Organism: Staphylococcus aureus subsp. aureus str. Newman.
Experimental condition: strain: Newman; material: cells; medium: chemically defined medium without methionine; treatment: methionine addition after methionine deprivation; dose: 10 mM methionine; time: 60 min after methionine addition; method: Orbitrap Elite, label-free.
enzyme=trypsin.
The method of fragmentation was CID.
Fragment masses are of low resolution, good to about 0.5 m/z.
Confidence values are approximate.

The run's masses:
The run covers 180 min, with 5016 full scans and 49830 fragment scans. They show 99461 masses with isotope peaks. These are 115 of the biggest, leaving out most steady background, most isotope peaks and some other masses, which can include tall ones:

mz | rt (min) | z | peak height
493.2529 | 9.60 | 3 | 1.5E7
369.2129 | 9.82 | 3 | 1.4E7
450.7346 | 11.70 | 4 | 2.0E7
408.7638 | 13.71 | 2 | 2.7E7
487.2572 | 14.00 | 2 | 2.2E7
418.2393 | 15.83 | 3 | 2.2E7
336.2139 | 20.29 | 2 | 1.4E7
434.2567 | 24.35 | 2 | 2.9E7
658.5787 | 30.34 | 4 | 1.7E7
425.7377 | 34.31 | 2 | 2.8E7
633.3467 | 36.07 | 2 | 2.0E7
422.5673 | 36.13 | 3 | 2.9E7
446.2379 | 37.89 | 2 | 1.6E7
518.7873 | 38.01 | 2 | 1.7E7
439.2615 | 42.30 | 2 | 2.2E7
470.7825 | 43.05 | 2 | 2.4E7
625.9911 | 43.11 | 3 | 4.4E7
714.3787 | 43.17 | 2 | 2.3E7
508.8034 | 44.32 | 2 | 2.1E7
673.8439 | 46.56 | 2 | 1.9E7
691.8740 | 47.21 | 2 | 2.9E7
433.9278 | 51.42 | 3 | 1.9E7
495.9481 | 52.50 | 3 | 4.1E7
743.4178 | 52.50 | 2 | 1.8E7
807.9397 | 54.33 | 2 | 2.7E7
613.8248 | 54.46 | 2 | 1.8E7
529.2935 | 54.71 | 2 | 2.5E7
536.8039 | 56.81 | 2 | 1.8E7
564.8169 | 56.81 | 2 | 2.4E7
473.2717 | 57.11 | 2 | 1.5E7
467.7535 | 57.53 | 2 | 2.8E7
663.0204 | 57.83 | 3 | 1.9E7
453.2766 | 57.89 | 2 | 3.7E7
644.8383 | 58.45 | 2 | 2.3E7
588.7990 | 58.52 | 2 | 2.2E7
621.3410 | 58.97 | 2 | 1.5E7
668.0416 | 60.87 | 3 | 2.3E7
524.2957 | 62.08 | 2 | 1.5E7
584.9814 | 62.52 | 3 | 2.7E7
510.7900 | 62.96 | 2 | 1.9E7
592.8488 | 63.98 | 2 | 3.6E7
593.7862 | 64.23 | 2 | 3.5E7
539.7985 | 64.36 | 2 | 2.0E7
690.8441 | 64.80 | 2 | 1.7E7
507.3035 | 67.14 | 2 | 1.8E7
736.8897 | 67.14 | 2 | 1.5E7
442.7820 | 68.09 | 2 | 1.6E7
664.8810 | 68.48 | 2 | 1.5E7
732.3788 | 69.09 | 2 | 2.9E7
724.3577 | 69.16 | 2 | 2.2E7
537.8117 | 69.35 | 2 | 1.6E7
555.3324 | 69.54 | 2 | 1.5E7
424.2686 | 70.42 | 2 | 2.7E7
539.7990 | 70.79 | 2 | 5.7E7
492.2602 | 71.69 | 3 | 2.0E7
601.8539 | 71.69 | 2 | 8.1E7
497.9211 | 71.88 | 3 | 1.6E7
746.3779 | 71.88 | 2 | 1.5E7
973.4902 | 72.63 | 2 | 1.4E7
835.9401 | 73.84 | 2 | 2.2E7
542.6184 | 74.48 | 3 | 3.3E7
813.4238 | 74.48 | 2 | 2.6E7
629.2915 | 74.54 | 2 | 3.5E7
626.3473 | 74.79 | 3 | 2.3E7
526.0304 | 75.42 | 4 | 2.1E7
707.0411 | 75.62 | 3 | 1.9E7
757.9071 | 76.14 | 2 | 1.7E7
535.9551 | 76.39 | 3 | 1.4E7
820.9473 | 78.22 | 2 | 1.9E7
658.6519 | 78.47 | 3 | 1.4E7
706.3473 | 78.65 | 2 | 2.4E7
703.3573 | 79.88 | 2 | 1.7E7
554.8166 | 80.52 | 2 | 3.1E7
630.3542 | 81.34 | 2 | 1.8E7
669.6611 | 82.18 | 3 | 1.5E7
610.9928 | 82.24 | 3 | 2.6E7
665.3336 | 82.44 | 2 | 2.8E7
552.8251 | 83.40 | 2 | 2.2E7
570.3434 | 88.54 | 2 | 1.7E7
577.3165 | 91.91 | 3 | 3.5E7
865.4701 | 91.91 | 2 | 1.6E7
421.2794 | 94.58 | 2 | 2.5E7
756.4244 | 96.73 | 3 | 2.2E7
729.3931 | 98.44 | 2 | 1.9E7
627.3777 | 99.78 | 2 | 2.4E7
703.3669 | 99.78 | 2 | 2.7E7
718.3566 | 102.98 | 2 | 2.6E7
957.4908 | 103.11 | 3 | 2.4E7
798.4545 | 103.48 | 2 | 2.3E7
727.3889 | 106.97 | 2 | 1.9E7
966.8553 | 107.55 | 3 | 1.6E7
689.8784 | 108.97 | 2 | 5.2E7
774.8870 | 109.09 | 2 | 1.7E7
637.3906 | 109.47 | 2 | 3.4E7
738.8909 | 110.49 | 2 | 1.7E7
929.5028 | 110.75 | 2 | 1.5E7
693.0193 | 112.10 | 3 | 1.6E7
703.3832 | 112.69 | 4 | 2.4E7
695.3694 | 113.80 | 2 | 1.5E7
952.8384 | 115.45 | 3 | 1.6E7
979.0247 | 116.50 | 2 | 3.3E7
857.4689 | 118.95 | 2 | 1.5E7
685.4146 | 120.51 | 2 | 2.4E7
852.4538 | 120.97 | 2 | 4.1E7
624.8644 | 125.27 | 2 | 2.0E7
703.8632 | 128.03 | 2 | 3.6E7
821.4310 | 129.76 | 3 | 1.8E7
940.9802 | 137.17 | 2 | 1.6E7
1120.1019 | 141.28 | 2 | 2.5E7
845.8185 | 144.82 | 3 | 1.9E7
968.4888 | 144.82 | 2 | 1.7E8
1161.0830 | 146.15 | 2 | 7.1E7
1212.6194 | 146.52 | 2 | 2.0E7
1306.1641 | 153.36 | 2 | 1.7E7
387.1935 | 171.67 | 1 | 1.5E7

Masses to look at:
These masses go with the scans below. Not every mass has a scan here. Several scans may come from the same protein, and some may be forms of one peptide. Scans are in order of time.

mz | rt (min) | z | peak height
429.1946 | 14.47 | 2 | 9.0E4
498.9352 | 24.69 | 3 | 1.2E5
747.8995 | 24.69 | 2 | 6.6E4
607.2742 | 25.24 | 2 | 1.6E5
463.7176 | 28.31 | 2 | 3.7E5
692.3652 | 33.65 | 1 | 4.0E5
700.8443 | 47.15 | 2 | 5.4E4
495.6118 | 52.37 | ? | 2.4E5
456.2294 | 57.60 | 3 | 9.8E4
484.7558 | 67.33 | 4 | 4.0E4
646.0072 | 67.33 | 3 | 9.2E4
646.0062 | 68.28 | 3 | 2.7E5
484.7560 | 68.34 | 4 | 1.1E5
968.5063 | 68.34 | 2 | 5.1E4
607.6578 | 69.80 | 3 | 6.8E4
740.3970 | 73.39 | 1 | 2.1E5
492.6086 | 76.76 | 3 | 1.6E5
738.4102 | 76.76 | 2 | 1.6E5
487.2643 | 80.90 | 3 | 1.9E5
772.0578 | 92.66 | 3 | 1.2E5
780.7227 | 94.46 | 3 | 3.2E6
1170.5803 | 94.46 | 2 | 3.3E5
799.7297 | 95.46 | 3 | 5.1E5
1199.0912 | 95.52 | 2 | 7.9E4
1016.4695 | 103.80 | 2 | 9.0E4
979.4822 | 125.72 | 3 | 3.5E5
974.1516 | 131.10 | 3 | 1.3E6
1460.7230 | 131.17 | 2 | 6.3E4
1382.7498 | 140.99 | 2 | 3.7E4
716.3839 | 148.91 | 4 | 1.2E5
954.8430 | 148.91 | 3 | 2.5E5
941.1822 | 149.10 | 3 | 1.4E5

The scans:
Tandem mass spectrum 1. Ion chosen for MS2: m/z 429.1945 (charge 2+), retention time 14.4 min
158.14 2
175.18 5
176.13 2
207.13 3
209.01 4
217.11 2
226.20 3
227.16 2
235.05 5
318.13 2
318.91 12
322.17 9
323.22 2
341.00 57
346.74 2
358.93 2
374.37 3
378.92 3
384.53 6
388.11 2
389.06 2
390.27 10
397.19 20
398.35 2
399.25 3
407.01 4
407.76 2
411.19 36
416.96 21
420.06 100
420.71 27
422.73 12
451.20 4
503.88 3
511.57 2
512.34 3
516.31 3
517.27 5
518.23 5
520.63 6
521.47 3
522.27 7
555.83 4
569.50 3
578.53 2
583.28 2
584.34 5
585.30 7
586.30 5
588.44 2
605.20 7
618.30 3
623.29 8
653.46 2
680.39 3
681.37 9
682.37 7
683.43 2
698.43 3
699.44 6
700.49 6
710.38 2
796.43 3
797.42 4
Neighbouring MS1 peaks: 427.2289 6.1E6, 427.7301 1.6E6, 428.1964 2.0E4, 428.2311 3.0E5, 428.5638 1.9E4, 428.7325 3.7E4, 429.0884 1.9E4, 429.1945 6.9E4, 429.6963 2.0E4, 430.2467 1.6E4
Peak identities: 175.18 y1 +R | 322.17 y2 +F | 451.20 y3 +E | 522.27 y4 +A | 623.29 y5 +T | 710.38 y6 +S | 235.05 b2 +M(+15.99)S | 158.14 y1-NH3 | 605.20 y5-H2O | 217.11 b2-H2O | 318.13 b3-H2O | 207.13 a2 | 420.06 precursor-H2O^2
Candidates:
  M(+15.99)STAEFR 99%
Protein: Isoleucine--tRNA ligase (ileS, A6QG93)

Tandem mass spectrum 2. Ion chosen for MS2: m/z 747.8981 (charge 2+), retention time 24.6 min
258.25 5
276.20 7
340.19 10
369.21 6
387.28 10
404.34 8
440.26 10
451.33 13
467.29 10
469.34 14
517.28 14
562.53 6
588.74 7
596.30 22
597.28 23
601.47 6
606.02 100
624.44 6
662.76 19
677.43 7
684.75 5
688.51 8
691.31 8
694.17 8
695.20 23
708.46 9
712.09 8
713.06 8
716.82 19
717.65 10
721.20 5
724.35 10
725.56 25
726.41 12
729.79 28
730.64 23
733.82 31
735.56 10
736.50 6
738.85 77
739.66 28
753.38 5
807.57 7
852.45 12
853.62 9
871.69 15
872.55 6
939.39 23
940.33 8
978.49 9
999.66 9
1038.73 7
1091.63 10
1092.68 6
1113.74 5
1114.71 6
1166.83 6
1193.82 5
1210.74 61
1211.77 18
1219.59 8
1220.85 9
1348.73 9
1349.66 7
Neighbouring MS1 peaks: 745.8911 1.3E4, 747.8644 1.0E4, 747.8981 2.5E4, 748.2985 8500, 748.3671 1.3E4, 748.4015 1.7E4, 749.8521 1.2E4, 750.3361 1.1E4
Peak identities: 276.20 y2 +EK | 404.34 y3 +Q | 517.28 y4 +I | 871.69 y7 +EPQ | 999.66 y8 +K | 1113.74 y9 +N | 1210.74 y10 +P | 606.02 y10^2 | 662.76 y11^2 +L | 624.44 b6 | 753.38 b7 +E | 978.49 b9 +PQ | 1091.63 b10 +I | 1219.59 b11 +Q | 1348.73 b12 +E | 258.25 y2-H2O | 387.28 y3-NH3 | 1193.82 y10-NH3 | 735.56 b7-H2O | 725.56 a7 or y6-NH3 | 738.85 precursor-H2O^2 | 872.55 y7 M+1 | 1092.68 b10 M+1 | 1211.77 y10 M+1 | 1349.66 b12 M+1
Candidates:
  (+57.02)-GGLPNKEPQIQEK 85%
Protein: Isoleucine--tRNA ligase (ileS, A6QG93)

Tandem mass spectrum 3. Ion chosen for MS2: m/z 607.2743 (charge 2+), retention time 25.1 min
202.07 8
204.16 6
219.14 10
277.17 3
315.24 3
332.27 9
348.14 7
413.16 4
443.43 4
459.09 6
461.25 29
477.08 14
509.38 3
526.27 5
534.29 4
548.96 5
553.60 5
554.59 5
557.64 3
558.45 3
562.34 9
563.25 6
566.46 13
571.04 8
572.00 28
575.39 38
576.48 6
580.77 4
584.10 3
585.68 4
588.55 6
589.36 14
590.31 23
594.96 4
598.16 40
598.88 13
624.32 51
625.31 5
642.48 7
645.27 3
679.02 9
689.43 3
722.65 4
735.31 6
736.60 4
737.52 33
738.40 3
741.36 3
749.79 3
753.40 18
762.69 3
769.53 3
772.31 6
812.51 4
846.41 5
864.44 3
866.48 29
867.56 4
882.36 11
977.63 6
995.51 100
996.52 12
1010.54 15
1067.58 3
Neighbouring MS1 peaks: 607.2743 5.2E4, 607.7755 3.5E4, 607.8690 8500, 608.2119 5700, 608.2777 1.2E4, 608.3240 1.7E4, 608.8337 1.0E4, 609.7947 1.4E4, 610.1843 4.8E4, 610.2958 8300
Peak identities: 204.16 y2 +GK | 332.27 y3 +Q | 461.25 y4 +E | 624.32 y5 +Y | 737.52 y6 +L | 866.48 y7 +E | 995.51 y8 +E | 572.00 y9^2 +M(+15.99) | 219.14 b2 +AM(+15.99) | 348.14 b3 +E | 477.08 b4 +E | 590.31 b5 +L | 753.40 b6 +Y | 882.36 b7 +E | 1010.54 b8 +Q | 1067.58 b9 +G | 315.24 y3-NH3 | 735.31 b6-H2O | 864.44 b7-H2O | 562.34 a5 | 598.16 precursor-H2O^2 | 625.31 y5 M+1 | 738.40 y6 M+1 | 867.56 y7 M+1 | 996.52 y8 M+1
Candidates:
  AM(+15.99)EELYEQGK 99%
Protein: Aldo/keto reductase family protein (NWMN_0672, A0A0H3K7I4)

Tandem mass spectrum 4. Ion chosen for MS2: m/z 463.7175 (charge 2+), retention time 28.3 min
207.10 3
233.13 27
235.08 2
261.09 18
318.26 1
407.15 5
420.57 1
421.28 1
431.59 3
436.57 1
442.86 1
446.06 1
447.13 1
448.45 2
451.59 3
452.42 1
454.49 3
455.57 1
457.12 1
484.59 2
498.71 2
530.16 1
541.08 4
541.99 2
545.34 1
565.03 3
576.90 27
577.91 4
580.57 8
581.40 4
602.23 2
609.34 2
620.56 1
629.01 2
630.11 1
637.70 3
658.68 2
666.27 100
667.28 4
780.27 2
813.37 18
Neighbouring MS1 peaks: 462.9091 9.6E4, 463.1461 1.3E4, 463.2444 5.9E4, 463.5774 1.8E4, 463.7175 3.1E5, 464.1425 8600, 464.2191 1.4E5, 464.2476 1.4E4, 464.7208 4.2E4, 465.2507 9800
Peak identities: 609.34 y5 | 666.27 y6 +G | 813.37 y7 +F | 407.15 y7^2 | 261.09 b2 +IF | 233.13 a2 | 667.28 y6 M+1
Candidates:
  IFGEM(+15.99)ADK 98%
Protein: Isoleucine--tRNA ligase (ileS, A6QG93)

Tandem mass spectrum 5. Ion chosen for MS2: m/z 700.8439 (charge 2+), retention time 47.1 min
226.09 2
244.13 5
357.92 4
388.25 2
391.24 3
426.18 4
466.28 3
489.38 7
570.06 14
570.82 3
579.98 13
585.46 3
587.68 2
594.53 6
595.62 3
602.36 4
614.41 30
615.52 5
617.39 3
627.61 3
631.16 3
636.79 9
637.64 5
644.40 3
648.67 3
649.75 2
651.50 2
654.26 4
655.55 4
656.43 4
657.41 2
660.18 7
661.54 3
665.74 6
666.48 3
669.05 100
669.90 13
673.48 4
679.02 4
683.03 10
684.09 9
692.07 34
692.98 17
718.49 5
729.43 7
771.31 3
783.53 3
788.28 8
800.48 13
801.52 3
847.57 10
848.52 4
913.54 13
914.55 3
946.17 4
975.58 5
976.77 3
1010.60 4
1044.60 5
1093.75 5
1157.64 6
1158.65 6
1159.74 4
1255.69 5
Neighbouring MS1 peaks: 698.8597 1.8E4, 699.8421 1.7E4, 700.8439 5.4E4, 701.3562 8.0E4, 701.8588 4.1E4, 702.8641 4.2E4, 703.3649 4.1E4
Peak identities: 244.13 y2 +PK | 391.24 y3 +M(+15.99) | 617.39 y5 +LL | 718.49 y6 +T | 847.57 y7 +E | 975.58 y8 +K | 570.06 y9^2 +Y | 426.18 b3 +M(+15.99)DY | 683.03 b5 +KE | 1010.60 b8 +TLL | 1157.64 b9 +M(+15.99) | 692.07 precursor-H2O^2 | 848.52 y7 M+1 | 976.77 y8 M+1
Candidates:
  M(+15.99)DYKETLLM(+15.99)PK 99%
Protein: Isoleucine--tRNA ligase (ileS, A6QG93)

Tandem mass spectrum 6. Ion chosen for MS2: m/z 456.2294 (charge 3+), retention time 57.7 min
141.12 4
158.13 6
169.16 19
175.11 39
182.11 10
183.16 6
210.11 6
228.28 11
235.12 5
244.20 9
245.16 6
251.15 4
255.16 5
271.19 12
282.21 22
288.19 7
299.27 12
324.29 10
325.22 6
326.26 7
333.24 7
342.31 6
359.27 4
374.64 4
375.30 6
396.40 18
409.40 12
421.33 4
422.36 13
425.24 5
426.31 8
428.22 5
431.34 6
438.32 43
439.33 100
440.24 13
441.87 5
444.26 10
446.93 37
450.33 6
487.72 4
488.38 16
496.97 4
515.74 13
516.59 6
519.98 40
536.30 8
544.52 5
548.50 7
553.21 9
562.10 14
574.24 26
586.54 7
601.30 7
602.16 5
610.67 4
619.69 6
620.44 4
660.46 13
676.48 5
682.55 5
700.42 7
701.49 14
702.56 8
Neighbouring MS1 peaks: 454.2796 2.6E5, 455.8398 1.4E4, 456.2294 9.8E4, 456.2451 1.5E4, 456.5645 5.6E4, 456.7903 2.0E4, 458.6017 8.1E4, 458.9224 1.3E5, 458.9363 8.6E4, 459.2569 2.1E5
Peak identities: 244.20 y2 +PK | 488.38 y4 +LM | 536.30 b4 | 333.24 b5^2 +E | 324.29 b5-H2O^2 | 562.10 y9^2 or b9^2
Candidates:
  M(+15.99)D(-18.01)YKETLLMPK 45%
  M(+15.99)DYKE(-18.01)TLLMPK 40%
  M(+15.99)DYKET(-18.01)LLMPK 5%
The site of the modification is ambiguous.
Protein: Isoleucine--tRNA ligase (ileS, A6QG93)

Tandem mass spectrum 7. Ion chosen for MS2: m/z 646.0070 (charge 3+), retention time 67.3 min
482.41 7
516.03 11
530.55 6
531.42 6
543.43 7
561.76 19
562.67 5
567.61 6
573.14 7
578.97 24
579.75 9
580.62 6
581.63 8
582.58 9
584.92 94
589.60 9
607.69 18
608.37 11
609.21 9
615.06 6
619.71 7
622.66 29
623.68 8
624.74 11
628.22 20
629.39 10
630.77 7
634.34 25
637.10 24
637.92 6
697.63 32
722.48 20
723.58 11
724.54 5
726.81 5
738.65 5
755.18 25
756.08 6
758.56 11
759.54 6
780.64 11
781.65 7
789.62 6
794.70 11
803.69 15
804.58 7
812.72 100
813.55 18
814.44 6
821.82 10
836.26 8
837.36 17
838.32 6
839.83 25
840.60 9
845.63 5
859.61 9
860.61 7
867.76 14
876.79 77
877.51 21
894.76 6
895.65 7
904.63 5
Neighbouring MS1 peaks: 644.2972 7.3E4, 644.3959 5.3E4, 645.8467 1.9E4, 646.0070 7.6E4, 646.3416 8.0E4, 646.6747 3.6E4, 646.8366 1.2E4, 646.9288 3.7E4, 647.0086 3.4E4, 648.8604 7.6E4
Peak identities: 722.48 y6 | 837.36 y7 +D | 561.76 y9^2 +RE | 697.63 y12^2 +GVD | 755.18 y13^2 +N(+0.98) | 812.72 y14^2 +D | 876.79 y15^2 +K | 584.92 y15^3 | 543.43 b5 | 607.69 b11^2 | 794.70 b14^2 +LFI | 723.58 y6 M+1 | 838.32 y7 M+1
Candidates:
  ALKDN(+0.98)GVDREDLFITTK 95%
Protein: Aldo/keto reductase family protein (NWMN_0672, A0A0H3K7I4)

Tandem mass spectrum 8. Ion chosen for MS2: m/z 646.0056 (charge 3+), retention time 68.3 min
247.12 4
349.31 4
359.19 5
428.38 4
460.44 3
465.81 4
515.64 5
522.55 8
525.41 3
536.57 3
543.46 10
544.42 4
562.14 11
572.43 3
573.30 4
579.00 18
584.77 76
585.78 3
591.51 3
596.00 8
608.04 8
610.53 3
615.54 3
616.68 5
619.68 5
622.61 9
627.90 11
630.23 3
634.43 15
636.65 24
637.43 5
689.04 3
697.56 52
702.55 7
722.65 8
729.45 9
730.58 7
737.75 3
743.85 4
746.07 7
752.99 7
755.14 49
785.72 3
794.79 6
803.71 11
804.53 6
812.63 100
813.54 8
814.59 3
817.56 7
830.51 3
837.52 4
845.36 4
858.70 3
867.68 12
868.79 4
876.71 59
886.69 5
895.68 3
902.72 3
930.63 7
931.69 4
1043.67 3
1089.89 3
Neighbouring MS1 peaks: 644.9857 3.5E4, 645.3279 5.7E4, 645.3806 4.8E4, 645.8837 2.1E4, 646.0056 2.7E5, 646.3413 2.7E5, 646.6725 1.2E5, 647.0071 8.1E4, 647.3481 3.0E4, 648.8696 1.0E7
Same precursor as scan 7. Shared peaks include that scan's b5, y7, y9^2, y12^2, y13^2, y14^2, y15^2 and y15^3.
Peak identities: 349.31 y3 +TTK | 837.52 y7 | 562.14 y9^2 +RE | 697.56 y12^2 +GVD | 755.14 y13^2 +N(+0.98) | 812.63 y14^2 +D | 876.71 y15^2 +K | 584.77 y15^3 | 622.61 y16^3 +L | 428.38 b4 | 543.46 b5 +N(+0.98) | 895.68 b16^2 | 867.68 y15-H2O^2 | 579.00 y15-H2O^3 or y15-NH3^3 | 803.71 y14-H2O^2 or y14-NH3^2 | 544.42 b5 M+1
Candidates:
  ALKDN(+0.98)GVDREDLFITTK 95%
Protein: Aldo/keto reductase family protein (NWMN_0672, A0A0H3K7I4)

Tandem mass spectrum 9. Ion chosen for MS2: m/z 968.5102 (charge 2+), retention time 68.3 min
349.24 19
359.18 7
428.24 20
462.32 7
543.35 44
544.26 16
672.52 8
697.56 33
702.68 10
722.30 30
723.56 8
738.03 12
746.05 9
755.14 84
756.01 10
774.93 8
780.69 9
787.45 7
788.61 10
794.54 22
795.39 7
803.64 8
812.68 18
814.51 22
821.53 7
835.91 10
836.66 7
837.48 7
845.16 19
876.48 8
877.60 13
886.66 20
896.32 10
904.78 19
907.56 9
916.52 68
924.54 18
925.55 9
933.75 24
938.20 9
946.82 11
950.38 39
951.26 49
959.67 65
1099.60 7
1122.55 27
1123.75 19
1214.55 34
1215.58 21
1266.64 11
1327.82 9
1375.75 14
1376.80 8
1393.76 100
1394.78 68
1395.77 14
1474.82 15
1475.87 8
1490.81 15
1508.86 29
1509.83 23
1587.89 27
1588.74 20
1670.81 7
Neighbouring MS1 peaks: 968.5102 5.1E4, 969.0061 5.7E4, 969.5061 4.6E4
The same neutral mass as scan 7, at another charge. The peaks in common include scan 7's b5, b14^2, y6, y12^2, y13^2, y14^2 and y15^2.
Peak identities: 349.24 y3 +TTK | 462.32 y4 +I | 722.30 y6 +LF | 1122.55 y9 +RED | 1393.76 y12 +GVD | 697.56 y12^2 | 1508.86 y13 +N(+0.98) | 755.14 y13^2 | 812.68 y14^2 +D | 876.48 y15^2 +K | 428.24 b4 | 543.35 b5 +N(+0.98) | 814.51 b8 +GVD | 1099.60 b10 +RE | 1214.55 b11 +D | 1327.82 b12 +L | 1474.82 b13 +F | 738.03 b13^2 | 1587.89 b14 +I | 794.54 b14^2 | 845.16 b15^2 +T | 1375.75 y12-H2O | 1490.81 y13-H2O | 746.05 y13-H2O^2 | 803.64 y14-H2O^2 | 1670.81 b15-H2O | 959.67 precursor-H2O^2 | 544.26 b5 M+1 | 1123.75 y9 M+1 | 1215.58 b11 M+1 | 1394.78 y12 M+1 | 1475.87 b13 M+1 | 1509.83 y13 M+1 | 1588.74 b14 M+1
Candidates:
  ALKDN(+0.98)GVDREDLFITTK 99%
Protein: Aldo/keto reductase family protein (NWMN_0672, A0A0H3K7I4)

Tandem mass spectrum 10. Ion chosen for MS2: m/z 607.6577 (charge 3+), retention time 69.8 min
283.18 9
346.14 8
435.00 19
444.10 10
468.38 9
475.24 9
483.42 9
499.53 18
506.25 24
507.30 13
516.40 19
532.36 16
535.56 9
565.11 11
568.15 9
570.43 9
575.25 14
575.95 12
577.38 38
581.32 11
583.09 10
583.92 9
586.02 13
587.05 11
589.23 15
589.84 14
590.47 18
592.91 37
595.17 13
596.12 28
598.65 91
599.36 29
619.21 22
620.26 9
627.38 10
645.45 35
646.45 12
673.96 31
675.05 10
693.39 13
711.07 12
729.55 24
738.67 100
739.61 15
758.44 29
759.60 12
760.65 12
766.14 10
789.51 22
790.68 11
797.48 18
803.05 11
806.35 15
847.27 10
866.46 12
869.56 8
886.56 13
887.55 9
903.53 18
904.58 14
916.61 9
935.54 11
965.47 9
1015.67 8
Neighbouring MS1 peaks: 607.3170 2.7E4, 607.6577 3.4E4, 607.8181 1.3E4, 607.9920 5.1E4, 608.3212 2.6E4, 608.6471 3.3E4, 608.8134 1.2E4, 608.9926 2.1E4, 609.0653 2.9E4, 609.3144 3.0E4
Peak identities: 516.40 y4 | 645.45 y5 +E | 758.44 y6 +I | 886.56 y7 +Q | 1015.67 y8 +E | 565.11 y9^2 +L | 673.96 y11^2 +FA | 738.67 y12^2 +E | 346.14 b2 +(+57.02)-C(+57.02)K | 475.24 b3 +E | 693.39 b5 +FA | 806.35 b6 +L | 935.54 b7 +E | 468.38 b7^2 | 532.36 b8^2 +Q | 627.38 y5-H2O | 646.45 y5 M+1 | 759.60 y6 M+1 | 887.55 y7 M+1
Candidates:
  (+57.02)-C(+57.02)KEFALEQIELQKK 60%
  C(+57.02)K(+57.02)EFALEQIELQKK 15%
The site of the modification is ambiguous.
Protein: Isoleucine--tRNA ligase (ileS, A6QG93), if the peptide is right

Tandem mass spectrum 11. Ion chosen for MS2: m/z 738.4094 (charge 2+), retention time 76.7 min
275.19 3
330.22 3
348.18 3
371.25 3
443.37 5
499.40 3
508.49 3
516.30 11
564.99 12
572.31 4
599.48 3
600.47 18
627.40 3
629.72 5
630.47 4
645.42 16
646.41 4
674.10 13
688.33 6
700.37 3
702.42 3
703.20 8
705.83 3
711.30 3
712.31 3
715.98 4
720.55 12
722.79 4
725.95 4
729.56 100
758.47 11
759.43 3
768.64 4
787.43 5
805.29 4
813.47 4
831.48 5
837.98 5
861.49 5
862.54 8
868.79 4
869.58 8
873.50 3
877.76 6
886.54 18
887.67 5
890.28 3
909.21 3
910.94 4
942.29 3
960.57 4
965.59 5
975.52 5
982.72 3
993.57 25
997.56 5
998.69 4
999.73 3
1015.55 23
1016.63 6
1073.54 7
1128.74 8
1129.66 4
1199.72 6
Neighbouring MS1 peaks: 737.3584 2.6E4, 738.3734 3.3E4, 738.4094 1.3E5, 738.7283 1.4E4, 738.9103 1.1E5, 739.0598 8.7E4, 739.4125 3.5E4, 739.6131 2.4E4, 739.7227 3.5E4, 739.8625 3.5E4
Peak identities: 275.19 y2 +KK | 516.30 y4 +LQ | 645.42 y5 +E | 758.47 y6 +I | 886.54 y7 +Q | 1015.55 y8 +E | 1128.74 y9 +L | 564.99 y9^2 | 1199.72 y10 +A | 600.47 y10^2 | 674.10 y11^2 +F | 348.18 b3 +EFA | 831.48 b7 | 960.57 b8 +E | 1073.54 b9 +L | 627.40 y5-H2O | 869.58 y7-NH3 | 997.56 y8-H2O | 330.22 b3-H2O | 572.31 b5-H2O | 700.37 b6-H2O | 813.47 b7-H2O | 729.56 precursor-H2O^2 | 646.41 y5 M+1 | 759.43 y6 M+1 | 887.67 y7 M+1 | 998.69 y8-H2O M+1 | 1016.63 y8 M+1 | 1129.66 y9 M+1
Candidates:
  EFALEQIELQKK 99%
Protein: Isoleucine--tRNA ligase (ileS, A6QG93)

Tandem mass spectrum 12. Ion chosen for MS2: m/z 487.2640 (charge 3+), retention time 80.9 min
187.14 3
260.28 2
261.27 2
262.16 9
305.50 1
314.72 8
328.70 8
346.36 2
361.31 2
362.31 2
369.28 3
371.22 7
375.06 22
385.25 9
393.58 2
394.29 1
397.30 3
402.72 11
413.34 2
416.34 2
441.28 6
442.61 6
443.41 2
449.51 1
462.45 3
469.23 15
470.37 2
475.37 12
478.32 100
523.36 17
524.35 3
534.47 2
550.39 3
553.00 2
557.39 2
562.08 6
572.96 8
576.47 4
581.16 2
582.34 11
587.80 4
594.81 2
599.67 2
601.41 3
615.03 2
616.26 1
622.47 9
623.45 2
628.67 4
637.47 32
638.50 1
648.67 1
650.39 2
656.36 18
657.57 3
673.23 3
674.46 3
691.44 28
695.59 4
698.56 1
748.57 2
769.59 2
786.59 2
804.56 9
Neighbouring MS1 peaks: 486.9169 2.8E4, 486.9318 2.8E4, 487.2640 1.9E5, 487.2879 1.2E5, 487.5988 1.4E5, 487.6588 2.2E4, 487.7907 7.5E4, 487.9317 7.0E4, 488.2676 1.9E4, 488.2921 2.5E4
Peak identities: 462.45 y4 | 576.47 y5 +N | 691.44 y6 +D | 346.36 y6^2 | 804.56 y7 +L | 402.72 y7^2 | 637.47 y11^2 | 187.14 b2 +DA | 557.39 b5 +VRD | 656.36 b6 +V | 328.70 b6^2 | 385.25 b7^2 +L | 550.39 b10^2 +DNT | 674.46 y6-NH3
Candidates:
  DAVRDVLDNTTLK 99%
Protein: Uncharacterized protein (NWMN_1528, A0A0H3K8V5)

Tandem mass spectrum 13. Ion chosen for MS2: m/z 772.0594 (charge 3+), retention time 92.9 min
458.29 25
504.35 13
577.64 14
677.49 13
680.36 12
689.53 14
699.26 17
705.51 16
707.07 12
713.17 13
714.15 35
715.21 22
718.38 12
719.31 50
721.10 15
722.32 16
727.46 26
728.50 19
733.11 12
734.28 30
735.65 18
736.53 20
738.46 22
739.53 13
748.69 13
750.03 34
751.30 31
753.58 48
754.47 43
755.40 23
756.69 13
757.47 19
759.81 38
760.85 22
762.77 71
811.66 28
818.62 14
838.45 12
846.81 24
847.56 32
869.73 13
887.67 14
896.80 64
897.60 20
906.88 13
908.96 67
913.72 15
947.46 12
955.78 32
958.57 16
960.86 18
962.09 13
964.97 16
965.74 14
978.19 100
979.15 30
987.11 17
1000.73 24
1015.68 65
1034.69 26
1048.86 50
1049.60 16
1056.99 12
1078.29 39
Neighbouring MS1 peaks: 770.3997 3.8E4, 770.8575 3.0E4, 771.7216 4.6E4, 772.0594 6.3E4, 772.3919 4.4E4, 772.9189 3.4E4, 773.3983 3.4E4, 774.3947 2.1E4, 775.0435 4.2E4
Peak identities: 680.36 y13^2 | 811.66 y15^2 +FD | 896.80 y17^2 +VA | 978.19 y18^2 +Y | 1034.69 y19^2 +I | 1078.29 y20^2 +S | 719.31 y20^3 | 955.78 b18^2 | 1048.86 b20^2 +AD
Candidates:
  SASIYVAFDVKDDKGVVDADAK as its M+1 isotope 90%
Protein: Isoleucine--tRNA ligase (ileS, A6QG93)

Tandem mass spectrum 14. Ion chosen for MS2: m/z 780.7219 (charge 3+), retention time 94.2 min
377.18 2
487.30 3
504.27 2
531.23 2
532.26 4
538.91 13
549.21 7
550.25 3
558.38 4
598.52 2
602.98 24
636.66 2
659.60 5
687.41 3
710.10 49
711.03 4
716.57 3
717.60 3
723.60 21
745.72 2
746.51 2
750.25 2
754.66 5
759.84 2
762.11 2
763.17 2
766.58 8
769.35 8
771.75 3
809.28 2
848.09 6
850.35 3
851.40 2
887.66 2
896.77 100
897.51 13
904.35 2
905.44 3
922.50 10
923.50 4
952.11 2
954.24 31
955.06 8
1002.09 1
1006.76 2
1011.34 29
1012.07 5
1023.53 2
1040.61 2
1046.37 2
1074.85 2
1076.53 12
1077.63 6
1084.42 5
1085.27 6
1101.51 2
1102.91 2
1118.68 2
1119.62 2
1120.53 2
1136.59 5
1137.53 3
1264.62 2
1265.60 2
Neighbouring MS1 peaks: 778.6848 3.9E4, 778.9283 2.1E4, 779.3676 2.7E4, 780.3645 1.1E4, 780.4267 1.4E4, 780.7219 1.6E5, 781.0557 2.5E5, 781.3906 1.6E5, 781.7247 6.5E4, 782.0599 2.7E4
Peak identities: 487.30 y4 | 558.38 y5 +A | 687.41 y6 +E | 850.35 y7 +Y | 1076.53 y9 +PE | 538.91 y9^2 | 602.98 y10^2 +K | 659.60 y11^2 +L | 710.10 y12^2 +T | 766.58 y13^2 +I | 848.09 y14^2 +Y | 896.77 y15^2 +P | 954.24 y16^2 +D | 1011.34 y17^2 +N | 723.60 y18^3 +F | 549.21 b5 | 922.50 b8 +PYI | 1023.53 b9 +T | 1136.59 b10 +L | 1264.62 b11 +K | 887.66 y15-H2O^2 | 531.23 b5-H2O | 532.26 b5-NH3 | 905.44 b8-NH3 | 550.25 b5 M+1 | 923.50 b8 M+1 | 1077.63 y9 M+1 | 1137.53 b10 M+1 | 1265.60 b11 M+1
Candidates:
  GDFNDPYITLKPEYEAAQIR 99%
Protein: Isoleucine--tRNA ligase (ileS, A6QG93)

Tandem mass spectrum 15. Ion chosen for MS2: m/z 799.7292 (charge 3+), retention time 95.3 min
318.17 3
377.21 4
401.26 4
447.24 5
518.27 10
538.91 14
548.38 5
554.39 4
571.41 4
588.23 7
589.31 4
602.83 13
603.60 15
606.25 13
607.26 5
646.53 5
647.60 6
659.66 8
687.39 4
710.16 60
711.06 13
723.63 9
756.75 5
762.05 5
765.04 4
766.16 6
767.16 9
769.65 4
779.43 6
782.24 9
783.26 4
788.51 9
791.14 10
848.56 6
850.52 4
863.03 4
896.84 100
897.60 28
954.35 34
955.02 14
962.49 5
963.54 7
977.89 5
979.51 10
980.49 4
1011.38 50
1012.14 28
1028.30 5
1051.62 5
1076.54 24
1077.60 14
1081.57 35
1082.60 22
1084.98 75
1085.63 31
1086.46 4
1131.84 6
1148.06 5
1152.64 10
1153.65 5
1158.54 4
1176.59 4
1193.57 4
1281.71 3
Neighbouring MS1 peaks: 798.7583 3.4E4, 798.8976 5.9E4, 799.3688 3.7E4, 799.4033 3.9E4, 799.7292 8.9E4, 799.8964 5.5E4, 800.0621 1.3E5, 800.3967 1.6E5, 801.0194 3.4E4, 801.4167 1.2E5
Compared with scan 14, the neutral mass is about 57.02 Da heavier. The peaks in common include scan 14's y9, y9^2, y10^2, y11^2, y15^2, y16^2, y17^2 and y18^3. Shifted by that mass: scan 14's b5 to 606.25, b10 to 1193.57.
Peak identities: 687.39 y6 | 850.52 y7 +Y | 1076.54 y9 +PE | 538.91 y9^2 | 602.83 y10^2 +K | 659.66 y11^2 +L | 896.84 y15^2 | 954.35 y16^2 +D | 1011.38 y17^2 +N | 1084.98 y18^2 +F | 723.63 y18^3 | 377.21 b3 +(+57.02)-GDF | 606.25 b5 +ND | 1193.57 b10 | 1176.59 b10-NH3 | 710.16 y12^2 or b12^2 | 979.51 y8 or b8 | 607.26 b5 M+1 | 1077.60 y9 M+1
Candidates:
  (+57.02)-GDFNDPYITLKPEYEAAQIR 65%
  GD(+57.02)FNDPYITLKPEYEAAQIR 5%
The site of the modification is ambiguous.
Protein: Isoleucine--tRNA ligase (ileS, A6QG93), if the peptide is right

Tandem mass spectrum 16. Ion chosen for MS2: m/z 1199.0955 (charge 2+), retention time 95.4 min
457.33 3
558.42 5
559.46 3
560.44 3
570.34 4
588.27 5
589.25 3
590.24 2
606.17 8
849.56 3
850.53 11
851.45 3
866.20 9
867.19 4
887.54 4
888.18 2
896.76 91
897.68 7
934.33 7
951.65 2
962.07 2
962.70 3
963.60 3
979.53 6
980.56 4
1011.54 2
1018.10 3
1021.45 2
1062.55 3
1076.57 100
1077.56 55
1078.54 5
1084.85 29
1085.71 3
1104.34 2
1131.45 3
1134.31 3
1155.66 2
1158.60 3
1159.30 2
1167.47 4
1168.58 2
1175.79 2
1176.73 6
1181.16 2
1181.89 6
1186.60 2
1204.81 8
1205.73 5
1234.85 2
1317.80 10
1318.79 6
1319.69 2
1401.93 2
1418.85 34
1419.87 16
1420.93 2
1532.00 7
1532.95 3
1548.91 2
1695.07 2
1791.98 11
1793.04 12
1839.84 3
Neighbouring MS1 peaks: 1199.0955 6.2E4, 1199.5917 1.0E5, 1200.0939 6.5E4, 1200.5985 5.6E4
Against scan 14, this peptide measures about 57.03 Da heavier. Shared peaks include that scan's y5, y7, y9 and y15^2. Moved by the same mass: scan 14's b5 to 606.17.
Peak identities: 558.42 y5 | 850.53 y7 +YE | 1076.57 y9 +PE | 1204.81 y10 +K | 1317.80 y11 +L | 1418.85 y12 +T | 1532.00 y13 +I | 1695.07 y14 +Y | 1791.98 y15 +P | 896.76 y15^2 | 1084.85 y18^2 +FND | 606.17 b5 | 1839.84 b15 | 1186.60 y10-H2O | 887.54 y15-H2O^2 | 588.27 b5-H2O | 1062.55 b9-H2O | 1176.73 b10-NH3 | 851.45 y7 M+1 | 1077.56 y9 M+1 | 1205.73 y10 M+1 | 1318.79 y11 M+1 | 1419.87 y12 M+1 | 1532.95 y13 M+1 | 1793.04 y15 M+1
Candidates:
  (+57.02)-GDFNDPYITLKPEYEAAQIR 60%
  GD(+57.02)FNDPYITLKPEYEAAQIR 10%
The site of the modification is ambiguous.
Protein: Isoleucine--tRNA ligase (ileS, A6QG93), if the peptide is right

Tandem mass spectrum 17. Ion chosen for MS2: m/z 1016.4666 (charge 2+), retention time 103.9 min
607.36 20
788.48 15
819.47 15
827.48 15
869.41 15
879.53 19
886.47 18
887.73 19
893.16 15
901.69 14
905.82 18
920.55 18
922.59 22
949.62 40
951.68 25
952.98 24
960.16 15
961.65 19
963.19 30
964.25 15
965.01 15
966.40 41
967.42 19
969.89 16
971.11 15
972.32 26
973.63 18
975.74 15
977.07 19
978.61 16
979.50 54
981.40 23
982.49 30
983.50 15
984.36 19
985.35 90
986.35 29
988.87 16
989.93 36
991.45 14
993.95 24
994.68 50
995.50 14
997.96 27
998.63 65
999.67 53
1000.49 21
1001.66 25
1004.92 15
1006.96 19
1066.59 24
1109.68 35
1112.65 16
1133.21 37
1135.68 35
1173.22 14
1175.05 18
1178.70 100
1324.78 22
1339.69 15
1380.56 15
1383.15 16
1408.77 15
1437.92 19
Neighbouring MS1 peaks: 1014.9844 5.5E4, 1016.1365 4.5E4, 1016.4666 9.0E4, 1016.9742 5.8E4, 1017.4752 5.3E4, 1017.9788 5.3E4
Peak identities: none
Candidates: no peptide assigned

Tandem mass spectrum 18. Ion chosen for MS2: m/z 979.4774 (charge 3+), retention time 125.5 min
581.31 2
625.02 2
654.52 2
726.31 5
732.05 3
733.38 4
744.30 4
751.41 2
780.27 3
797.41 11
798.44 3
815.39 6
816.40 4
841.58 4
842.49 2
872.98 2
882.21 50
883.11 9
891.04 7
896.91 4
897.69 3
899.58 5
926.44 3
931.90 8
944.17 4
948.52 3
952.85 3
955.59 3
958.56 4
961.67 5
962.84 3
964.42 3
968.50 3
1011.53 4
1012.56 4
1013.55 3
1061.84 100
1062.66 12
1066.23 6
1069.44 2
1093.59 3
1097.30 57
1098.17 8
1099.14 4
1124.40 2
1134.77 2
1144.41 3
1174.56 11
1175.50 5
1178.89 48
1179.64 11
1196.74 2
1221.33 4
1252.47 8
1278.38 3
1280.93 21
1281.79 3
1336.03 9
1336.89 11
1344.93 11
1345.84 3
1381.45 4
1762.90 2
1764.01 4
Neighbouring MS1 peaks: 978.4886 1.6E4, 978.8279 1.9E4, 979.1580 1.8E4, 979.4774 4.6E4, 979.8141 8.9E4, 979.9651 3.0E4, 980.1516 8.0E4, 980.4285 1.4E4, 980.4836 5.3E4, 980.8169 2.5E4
Peak identities: 899.58 y8 | 1012.56 y9 +L | 654.52 y12^2 +THG | 1762.90 y16 | 882.21 y16^2 | 1061.84 y19^2 +PYV | 1097.30 y20^2 +A | 1178.89 y21^2 +Y | 1252.47 y22^2 +F | 1280.93 y23^2 +G | 1344.93 y24^2 +Q | 581.31 b5 | 744.30 b6 +Y | 1174.56 b10 | 797.41 b7-H2O | 1336.03 y24-H2O^2 or b24-H2O^2 | 1013.55 y9 M+1 | 1175.50 b10 M+1
Candidates:
  TM(+15.99)QGFYAPYVPGWDTHGLPIEQALTK 99%
Protein: Isoleucine--tRNA ligase (ileS, A6QG93)

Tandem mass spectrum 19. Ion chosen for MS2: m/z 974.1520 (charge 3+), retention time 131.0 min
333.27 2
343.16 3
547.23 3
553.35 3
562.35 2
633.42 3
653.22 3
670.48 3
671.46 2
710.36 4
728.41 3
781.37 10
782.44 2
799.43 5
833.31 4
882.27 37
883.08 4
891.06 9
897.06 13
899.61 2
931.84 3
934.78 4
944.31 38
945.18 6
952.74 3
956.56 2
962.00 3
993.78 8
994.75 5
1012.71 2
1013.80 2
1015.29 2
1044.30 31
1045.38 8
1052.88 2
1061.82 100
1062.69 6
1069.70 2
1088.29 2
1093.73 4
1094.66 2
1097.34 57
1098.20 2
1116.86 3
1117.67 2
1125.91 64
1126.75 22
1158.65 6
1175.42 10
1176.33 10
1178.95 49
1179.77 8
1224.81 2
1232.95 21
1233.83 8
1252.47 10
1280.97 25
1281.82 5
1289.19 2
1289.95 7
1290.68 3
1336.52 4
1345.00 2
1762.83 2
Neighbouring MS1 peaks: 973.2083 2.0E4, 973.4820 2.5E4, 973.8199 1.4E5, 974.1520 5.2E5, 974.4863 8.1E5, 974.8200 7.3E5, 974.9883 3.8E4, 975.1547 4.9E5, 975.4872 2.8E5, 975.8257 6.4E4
Against scan 18, the neutral mass is about 15.98 Da lighter. Recurring here: that scan's y9, y16, y16^2, y19^2, y20^2, y21^2, y22^2 and y24^2. Moved by the same mass: that scan's b6 to 728.41, b10 to 1158.65.
Peak identities: 899.61 y8 | 1012.71 y9 +L | 1069.70 y10 +G | 833.31 y15^2 | 1762.83 y16 +P | 882.27 y16^2 | 931.84 y17^2 +V | 1061.82 y19^2 +PY | 1097.34 y20^2 +A | 1178.95 y21^2 +Y | 1252.47 y22^2 +F | 1345.00 y24^2 +QG | 897.06 y24^3 | 728.41 b6 | 799.43 b7 +A | 1158.65 b10 +PYV | 1116.86 b20^2 | 1290.68 y12-NH3 | 891.06 y24-H2O^3 | 547.23 b5-H2O | 710.36 b6-H2O | 781.37 b7-H2O | 333.27 a3 | 1280.97 y23^2 or b23^2 | 782.44 b7-H2O M+1 | 1013.80 y9 M+1
Candidates:
  TMQGFYAPYVPGWDTHGLPIEQALTK 99%
Protein: Isoleucine--tRNA ligase (ileS, A6QG93)

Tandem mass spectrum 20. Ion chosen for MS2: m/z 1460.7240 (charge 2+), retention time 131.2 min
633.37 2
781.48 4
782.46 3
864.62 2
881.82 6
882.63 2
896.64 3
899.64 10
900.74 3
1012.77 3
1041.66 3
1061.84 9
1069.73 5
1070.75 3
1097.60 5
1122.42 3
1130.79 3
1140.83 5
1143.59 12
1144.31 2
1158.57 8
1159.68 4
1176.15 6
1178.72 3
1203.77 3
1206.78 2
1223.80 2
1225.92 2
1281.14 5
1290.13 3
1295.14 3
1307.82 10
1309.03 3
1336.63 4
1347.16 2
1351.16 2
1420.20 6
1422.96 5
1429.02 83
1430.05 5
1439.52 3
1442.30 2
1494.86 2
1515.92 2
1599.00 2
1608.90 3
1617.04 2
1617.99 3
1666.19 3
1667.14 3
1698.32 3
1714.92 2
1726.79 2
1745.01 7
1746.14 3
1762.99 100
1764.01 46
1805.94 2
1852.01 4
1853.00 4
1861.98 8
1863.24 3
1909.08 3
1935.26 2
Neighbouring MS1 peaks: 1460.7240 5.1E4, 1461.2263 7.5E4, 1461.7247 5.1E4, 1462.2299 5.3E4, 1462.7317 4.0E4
The same neutral mass as scan 19, at another charge and at about the same time. The peaks in common include scan 19's b10, y8, y9, y10, y16, y19^2 and y21^2.
Peak identities: 899.64 y8 | 1012.77 y9 +L | 1069.73 y10 +G | 1206.78 y11 +H | 1307.82 y12 +T | 1422.96 y13 +D | 1608.90 y14 +W | 1762.99 y16 +PG | 1861.98 y17 +V | 1061.84 y19^2 +PY | 1178.72 y21^2 +YA | 1158.57 b10 | 1714.92 b15 | 1852.01 b16 +H | 1745.01 y16-H2O | 781.48 b7-H2O | 1041.66 b9-H2O | 900.74 y8 M+1 | 1070.75 y10 M+1 | 1159.68 b10 M+1 | 1746.14 y16-H2O M+1 | 1764.01 y16 M+1 | 1853.00 b16 M+1
Candidates:
  TMQGFYAPYVPGWDTHGLPIEQALTK 99%
Protein: Isoleucine--tRNA ligase (ileS, A6QG93)

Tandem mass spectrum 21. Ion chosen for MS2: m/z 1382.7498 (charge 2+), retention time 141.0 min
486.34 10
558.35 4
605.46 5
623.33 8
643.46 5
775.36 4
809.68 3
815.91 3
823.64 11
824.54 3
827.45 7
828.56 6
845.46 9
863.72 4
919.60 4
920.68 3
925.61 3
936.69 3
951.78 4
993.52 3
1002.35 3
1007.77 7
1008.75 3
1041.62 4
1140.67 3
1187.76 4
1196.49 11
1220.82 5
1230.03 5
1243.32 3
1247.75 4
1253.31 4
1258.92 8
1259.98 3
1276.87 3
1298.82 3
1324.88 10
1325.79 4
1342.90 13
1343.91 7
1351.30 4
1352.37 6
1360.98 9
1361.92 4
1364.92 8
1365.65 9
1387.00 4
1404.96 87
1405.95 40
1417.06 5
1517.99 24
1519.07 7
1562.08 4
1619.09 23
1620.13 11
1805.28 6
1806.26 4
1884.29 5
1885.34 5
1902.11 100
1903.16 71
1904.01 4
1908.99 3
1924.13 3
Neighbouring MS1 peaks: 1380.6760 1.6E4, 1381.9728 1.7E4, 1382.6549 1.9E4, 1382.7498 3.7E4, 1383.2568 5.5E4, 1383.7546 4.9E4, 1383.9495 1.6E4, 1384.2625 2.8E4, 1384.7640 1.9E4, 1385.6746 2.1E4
Peak identities: 486.34 y4 | 623.33 y5 +H | 823.64 y7 +TV | 936.69 y8 +I | 1007.77 y9 +A | 1220.82 y11 +NV | 1404.96 y13 +PS | 1517.99 y14 +I | 1619.09 y15 +T | 1805.28 y16 +W | 1902.11 y17 +P | 951.78 y17^2 | 1002.35 y18^2 +T | 1196.49 y21^2 +WTT | 863.72 b7 | 1247.75 b10 +PWT | 1360.98 b11 +I | 605.46 y5-H2O | 919.60 y8-NH3 | 1387.00 y13-H2O | 1884.29 y17-H2O | 643.46 b5-H2O | 845.46 b7-H2O | 1342.90 b11-H2O | 1924.13 b17-H2O | 824.54 y7 M+1 | 1008.75 y9 M+1 | 1343.91 b11-H2O M+1 | 1361.92 b11 M+1 | 1405.95 y13 M+1 | 1519.07 y14 M+1 | 1620.13 y15 M+1 | 1806.26 y16 M+1 | 1885.34 y17-H2O M+1 | 1903.16 y17 M+1
Candidates:
  FIIWTTTPWTIPSNVAITVHPELK 90%
Protein: Isoleucine--tRNA ligase (ileS, A6QG93)

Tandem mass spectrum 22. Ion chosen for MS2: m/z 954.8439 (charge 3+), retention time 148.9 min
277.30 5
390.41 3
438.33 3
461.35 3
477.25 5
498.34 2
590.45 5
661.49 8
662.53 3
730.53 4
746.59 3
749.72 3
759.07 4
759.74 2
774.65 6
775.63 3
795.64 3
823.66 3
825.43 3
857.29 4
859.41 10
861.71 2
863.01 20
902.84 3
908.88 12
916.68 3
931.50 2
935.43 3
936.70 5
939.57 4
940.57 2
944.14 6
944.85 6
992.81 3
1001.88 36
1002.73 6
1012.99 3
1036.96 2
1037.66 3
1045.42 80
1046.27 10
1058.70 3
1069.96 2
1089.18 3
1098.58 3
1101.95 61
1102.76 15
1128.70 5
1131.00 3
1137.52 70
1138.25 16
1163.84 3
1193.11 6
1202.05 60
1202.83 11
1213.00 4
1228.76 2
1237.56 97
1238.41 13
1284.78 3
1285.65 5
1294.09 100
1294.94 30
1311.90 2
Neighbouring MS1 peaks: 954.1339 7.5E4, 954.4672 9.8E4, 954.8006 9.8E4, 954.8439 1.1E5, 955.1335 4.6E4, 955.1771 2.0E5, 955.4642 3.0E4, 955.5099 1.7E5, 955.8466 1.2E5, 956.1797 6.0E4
Peak identities: 759.07 y13^2 | 859.41 y15^2 +AE | 908.88 y16^2 +V | 944.14 y17^2 +A | 1001.88 y18^2 +D | 1045.42 y19^2 +S | 1101.95 y20^2 +L | 1137.52 y21^2 +A | 1202.05 y22^2 +E | 863.01 y24^3 +IA | 277.30 b2 +YI | 390.41 b3 +I | 461.35 b4 +A | 590.45 b5 +E | 661.49 b6 +A | 1237.56 b23^2 or y23^2 | 1294.09 b24^2 or y24^2 | 662.53 b6 M+1
Candidates:
  YIIAEALSDAVAEALDWDKASIKLEK 99%
Protein: Isoleucine--tRNA ligase (ileS, A6QG93)

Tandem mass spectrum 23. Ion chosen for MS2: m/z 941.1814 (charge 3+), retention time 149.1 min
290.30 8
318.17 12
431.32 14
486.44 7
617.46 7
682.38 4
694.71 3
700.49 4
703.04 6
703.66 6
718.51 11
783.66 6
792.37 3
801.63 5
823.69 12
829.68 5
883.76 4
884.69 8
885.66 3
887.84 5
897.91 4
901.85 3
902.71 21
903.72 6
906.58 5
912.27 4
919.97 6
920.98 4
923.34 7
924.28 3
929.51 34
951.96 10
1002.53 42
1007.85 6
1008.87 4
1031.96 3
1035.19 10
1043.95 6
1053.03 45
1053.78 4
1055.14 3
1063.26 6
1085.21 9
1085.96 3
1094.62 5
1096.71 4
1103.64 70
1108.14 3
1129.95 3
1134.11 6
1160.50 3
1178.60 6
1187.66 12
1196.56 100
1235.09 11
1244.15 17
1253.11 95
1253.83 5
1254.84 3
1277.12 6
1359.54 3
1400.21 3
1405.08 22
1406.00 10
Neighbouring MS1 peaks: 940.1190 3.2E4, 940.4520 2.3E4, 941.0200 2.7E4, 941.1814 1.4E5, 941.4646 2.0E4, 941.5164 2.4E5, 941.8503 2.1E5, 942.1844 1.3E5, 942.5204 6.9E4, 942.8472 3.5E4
Peak identities: 486.44 y4 | 823.69 y7 +TVH | 1007.85 y9 +AI | 1405.08 y13 | 703.04 y13^2 | 951.96 y17^2 | 1002.53 y18^2 +T | 1053.03 y19^2 +T | 1196.56 y21^2 +WT | 1253.11 y22^2 +I | 318.17 b2 +(+57.02)-FI | 431.32 b3 +I | 617.46 b4 +W | 718.51 b5 +T | 700.49 b5-H2O | 290.30 a2 | 1244.15 y22-H2O^2 or y22-NH3^2 | 1008.87 y9 M+1 | 1406.00 y13 M+1
Candidates:
  (+57.02)-FIIWTTTPWTIPSNVAITVHPELK 40%
Protein: Isoleucine--tRNA ligase (ileS, A6QG93), if the peptide is right

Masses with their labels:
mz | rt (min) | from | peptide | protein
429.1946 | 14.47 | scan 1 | M(+15.99)STAEFR | ileS
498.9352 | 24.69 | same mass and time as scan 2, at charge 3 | (+57.02)-GGLPNKEPQIQEK | ileS
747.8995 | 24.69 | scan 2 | (+57.02)-GGLPNKEPQIQEK | ileS
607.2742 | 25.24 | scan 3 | AM(+15.99)EELYEQGK | Aldo/keto reductase family protein (A0A0H3K7I4)
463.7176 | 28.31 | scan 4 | IFGEM(+15.99)ADK | ileS
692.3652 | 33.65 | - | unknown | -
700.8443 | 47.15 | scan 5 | M(+15.99)DYKETLLM(+15.99)PK | ileS
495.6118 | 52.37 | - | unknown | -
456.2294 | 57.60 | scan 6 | M(+15.99)D(-18.01)YKETLLMPK (site uncertain) | ileS
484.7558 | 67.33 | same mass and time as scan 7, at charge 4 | ALKDN(+0.98)GVDREDLFITTK | Aldo/keto reductase family protein (A0A0H3K7I4)
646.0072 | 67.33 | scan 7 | ALKDN(+0.98)GVDREDLFITTK | Aldo/keto reductase family protein (A0A0H3K7I4)
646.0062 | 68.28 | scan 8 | ALKDN(+0.98)GVDREDLFITTK | Aldo/keto reductase family protein (A0A0H3K7I4)
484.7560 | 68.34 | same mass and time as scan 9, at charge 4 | ALKDN(+0.98)GVDREDLFITTK | Aldo/keto reductase family protein (A0A0H3K7I4)
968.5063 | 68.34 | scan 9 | ALKDN(+0.98)GVDREDLFITTK | Aldo/keto reductase family protein (A0A0H3K7I4)
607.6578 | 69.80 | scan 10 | (+57.02)-C(+57.02)KEFALEQIELQKK (uncertain) | ileS, if the peptide is right
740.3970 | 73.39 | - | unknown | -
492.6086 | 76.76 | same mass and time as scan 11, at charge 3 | EFALEQIELQKK | ileS
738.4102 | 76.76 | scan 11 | EFALEQIELQKK | ileS
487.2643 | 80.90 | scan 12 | DAVRDVLDNTTLK | Uncharacterized protein (A0A0H3K8V5)
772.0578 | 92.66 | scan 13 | SASIYVAFDVKDDKGVVDADAK as its M+1 isotope | ileS
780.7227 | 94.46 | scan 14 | GDFNDPYITLKPEYEAAQIR | ileS
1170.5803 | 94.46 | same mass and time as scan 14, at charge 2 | GDFNDPYITLKPEYEAAQIR | ileS
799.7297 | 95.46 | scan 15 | (+57.02)-GDFNDPYITLKPEYEAAQIR (uncertain) | ileS, if the peptide is right
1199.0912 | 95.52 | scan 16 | (+57.02)-GDFNDPYITLKPEYEAAQIR (uncertain) | ileS, if the peptide is right
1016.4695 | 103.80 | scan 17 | unknown | -
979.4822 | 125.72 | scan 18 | TM(+15.99)QGFYAPYVPGWDTHGLPIEQALTK | ileS
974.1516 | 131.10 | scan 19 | TMQGFYAPYVPGWDTHGLPIEQALTK | ileS
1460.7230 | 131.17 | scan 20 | TMQGFYAPYVPGWDTHGLPIEQALTK | ileS
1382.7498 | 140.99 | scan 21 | FIIWTTTPWTIPSNVAITVHPELK | ileS
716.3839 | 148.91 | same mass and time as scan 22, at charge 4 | YIIAEALSDAVAEALDWDKASIKLEK | ileS
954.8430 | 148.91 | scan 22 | YIIAEALSDAVAEALDWDKASIKLEK | ileS
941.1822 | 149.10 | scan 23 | (+57.02)-FIIWTTTPWTIPSNVAITVHPELK (only a guess) | ileS, if the peptide is right

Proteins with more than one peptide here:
- Scans 1, 2, 4, 5, 6, 11, 13, 14, 18, 19, 20, 21 and 22: 10 peptides of Isoleucine--tRNA ligase (ileS, A6QG93). These scans cover residues 1-11, 18-30, 82-107, 115-121, 126-137, 146-173, 205-250 and 261-286 of its 917 residues. Scans 10, 15, 16 and 23 may belong here too.
- Scans 3, 7, 8 and 9: 2 peptides of Aldo/keto reductase family protein (NWMN_0672, A0A0H3K7I4). These scans cover residues 59-75 and 123-132 of its 279 residues.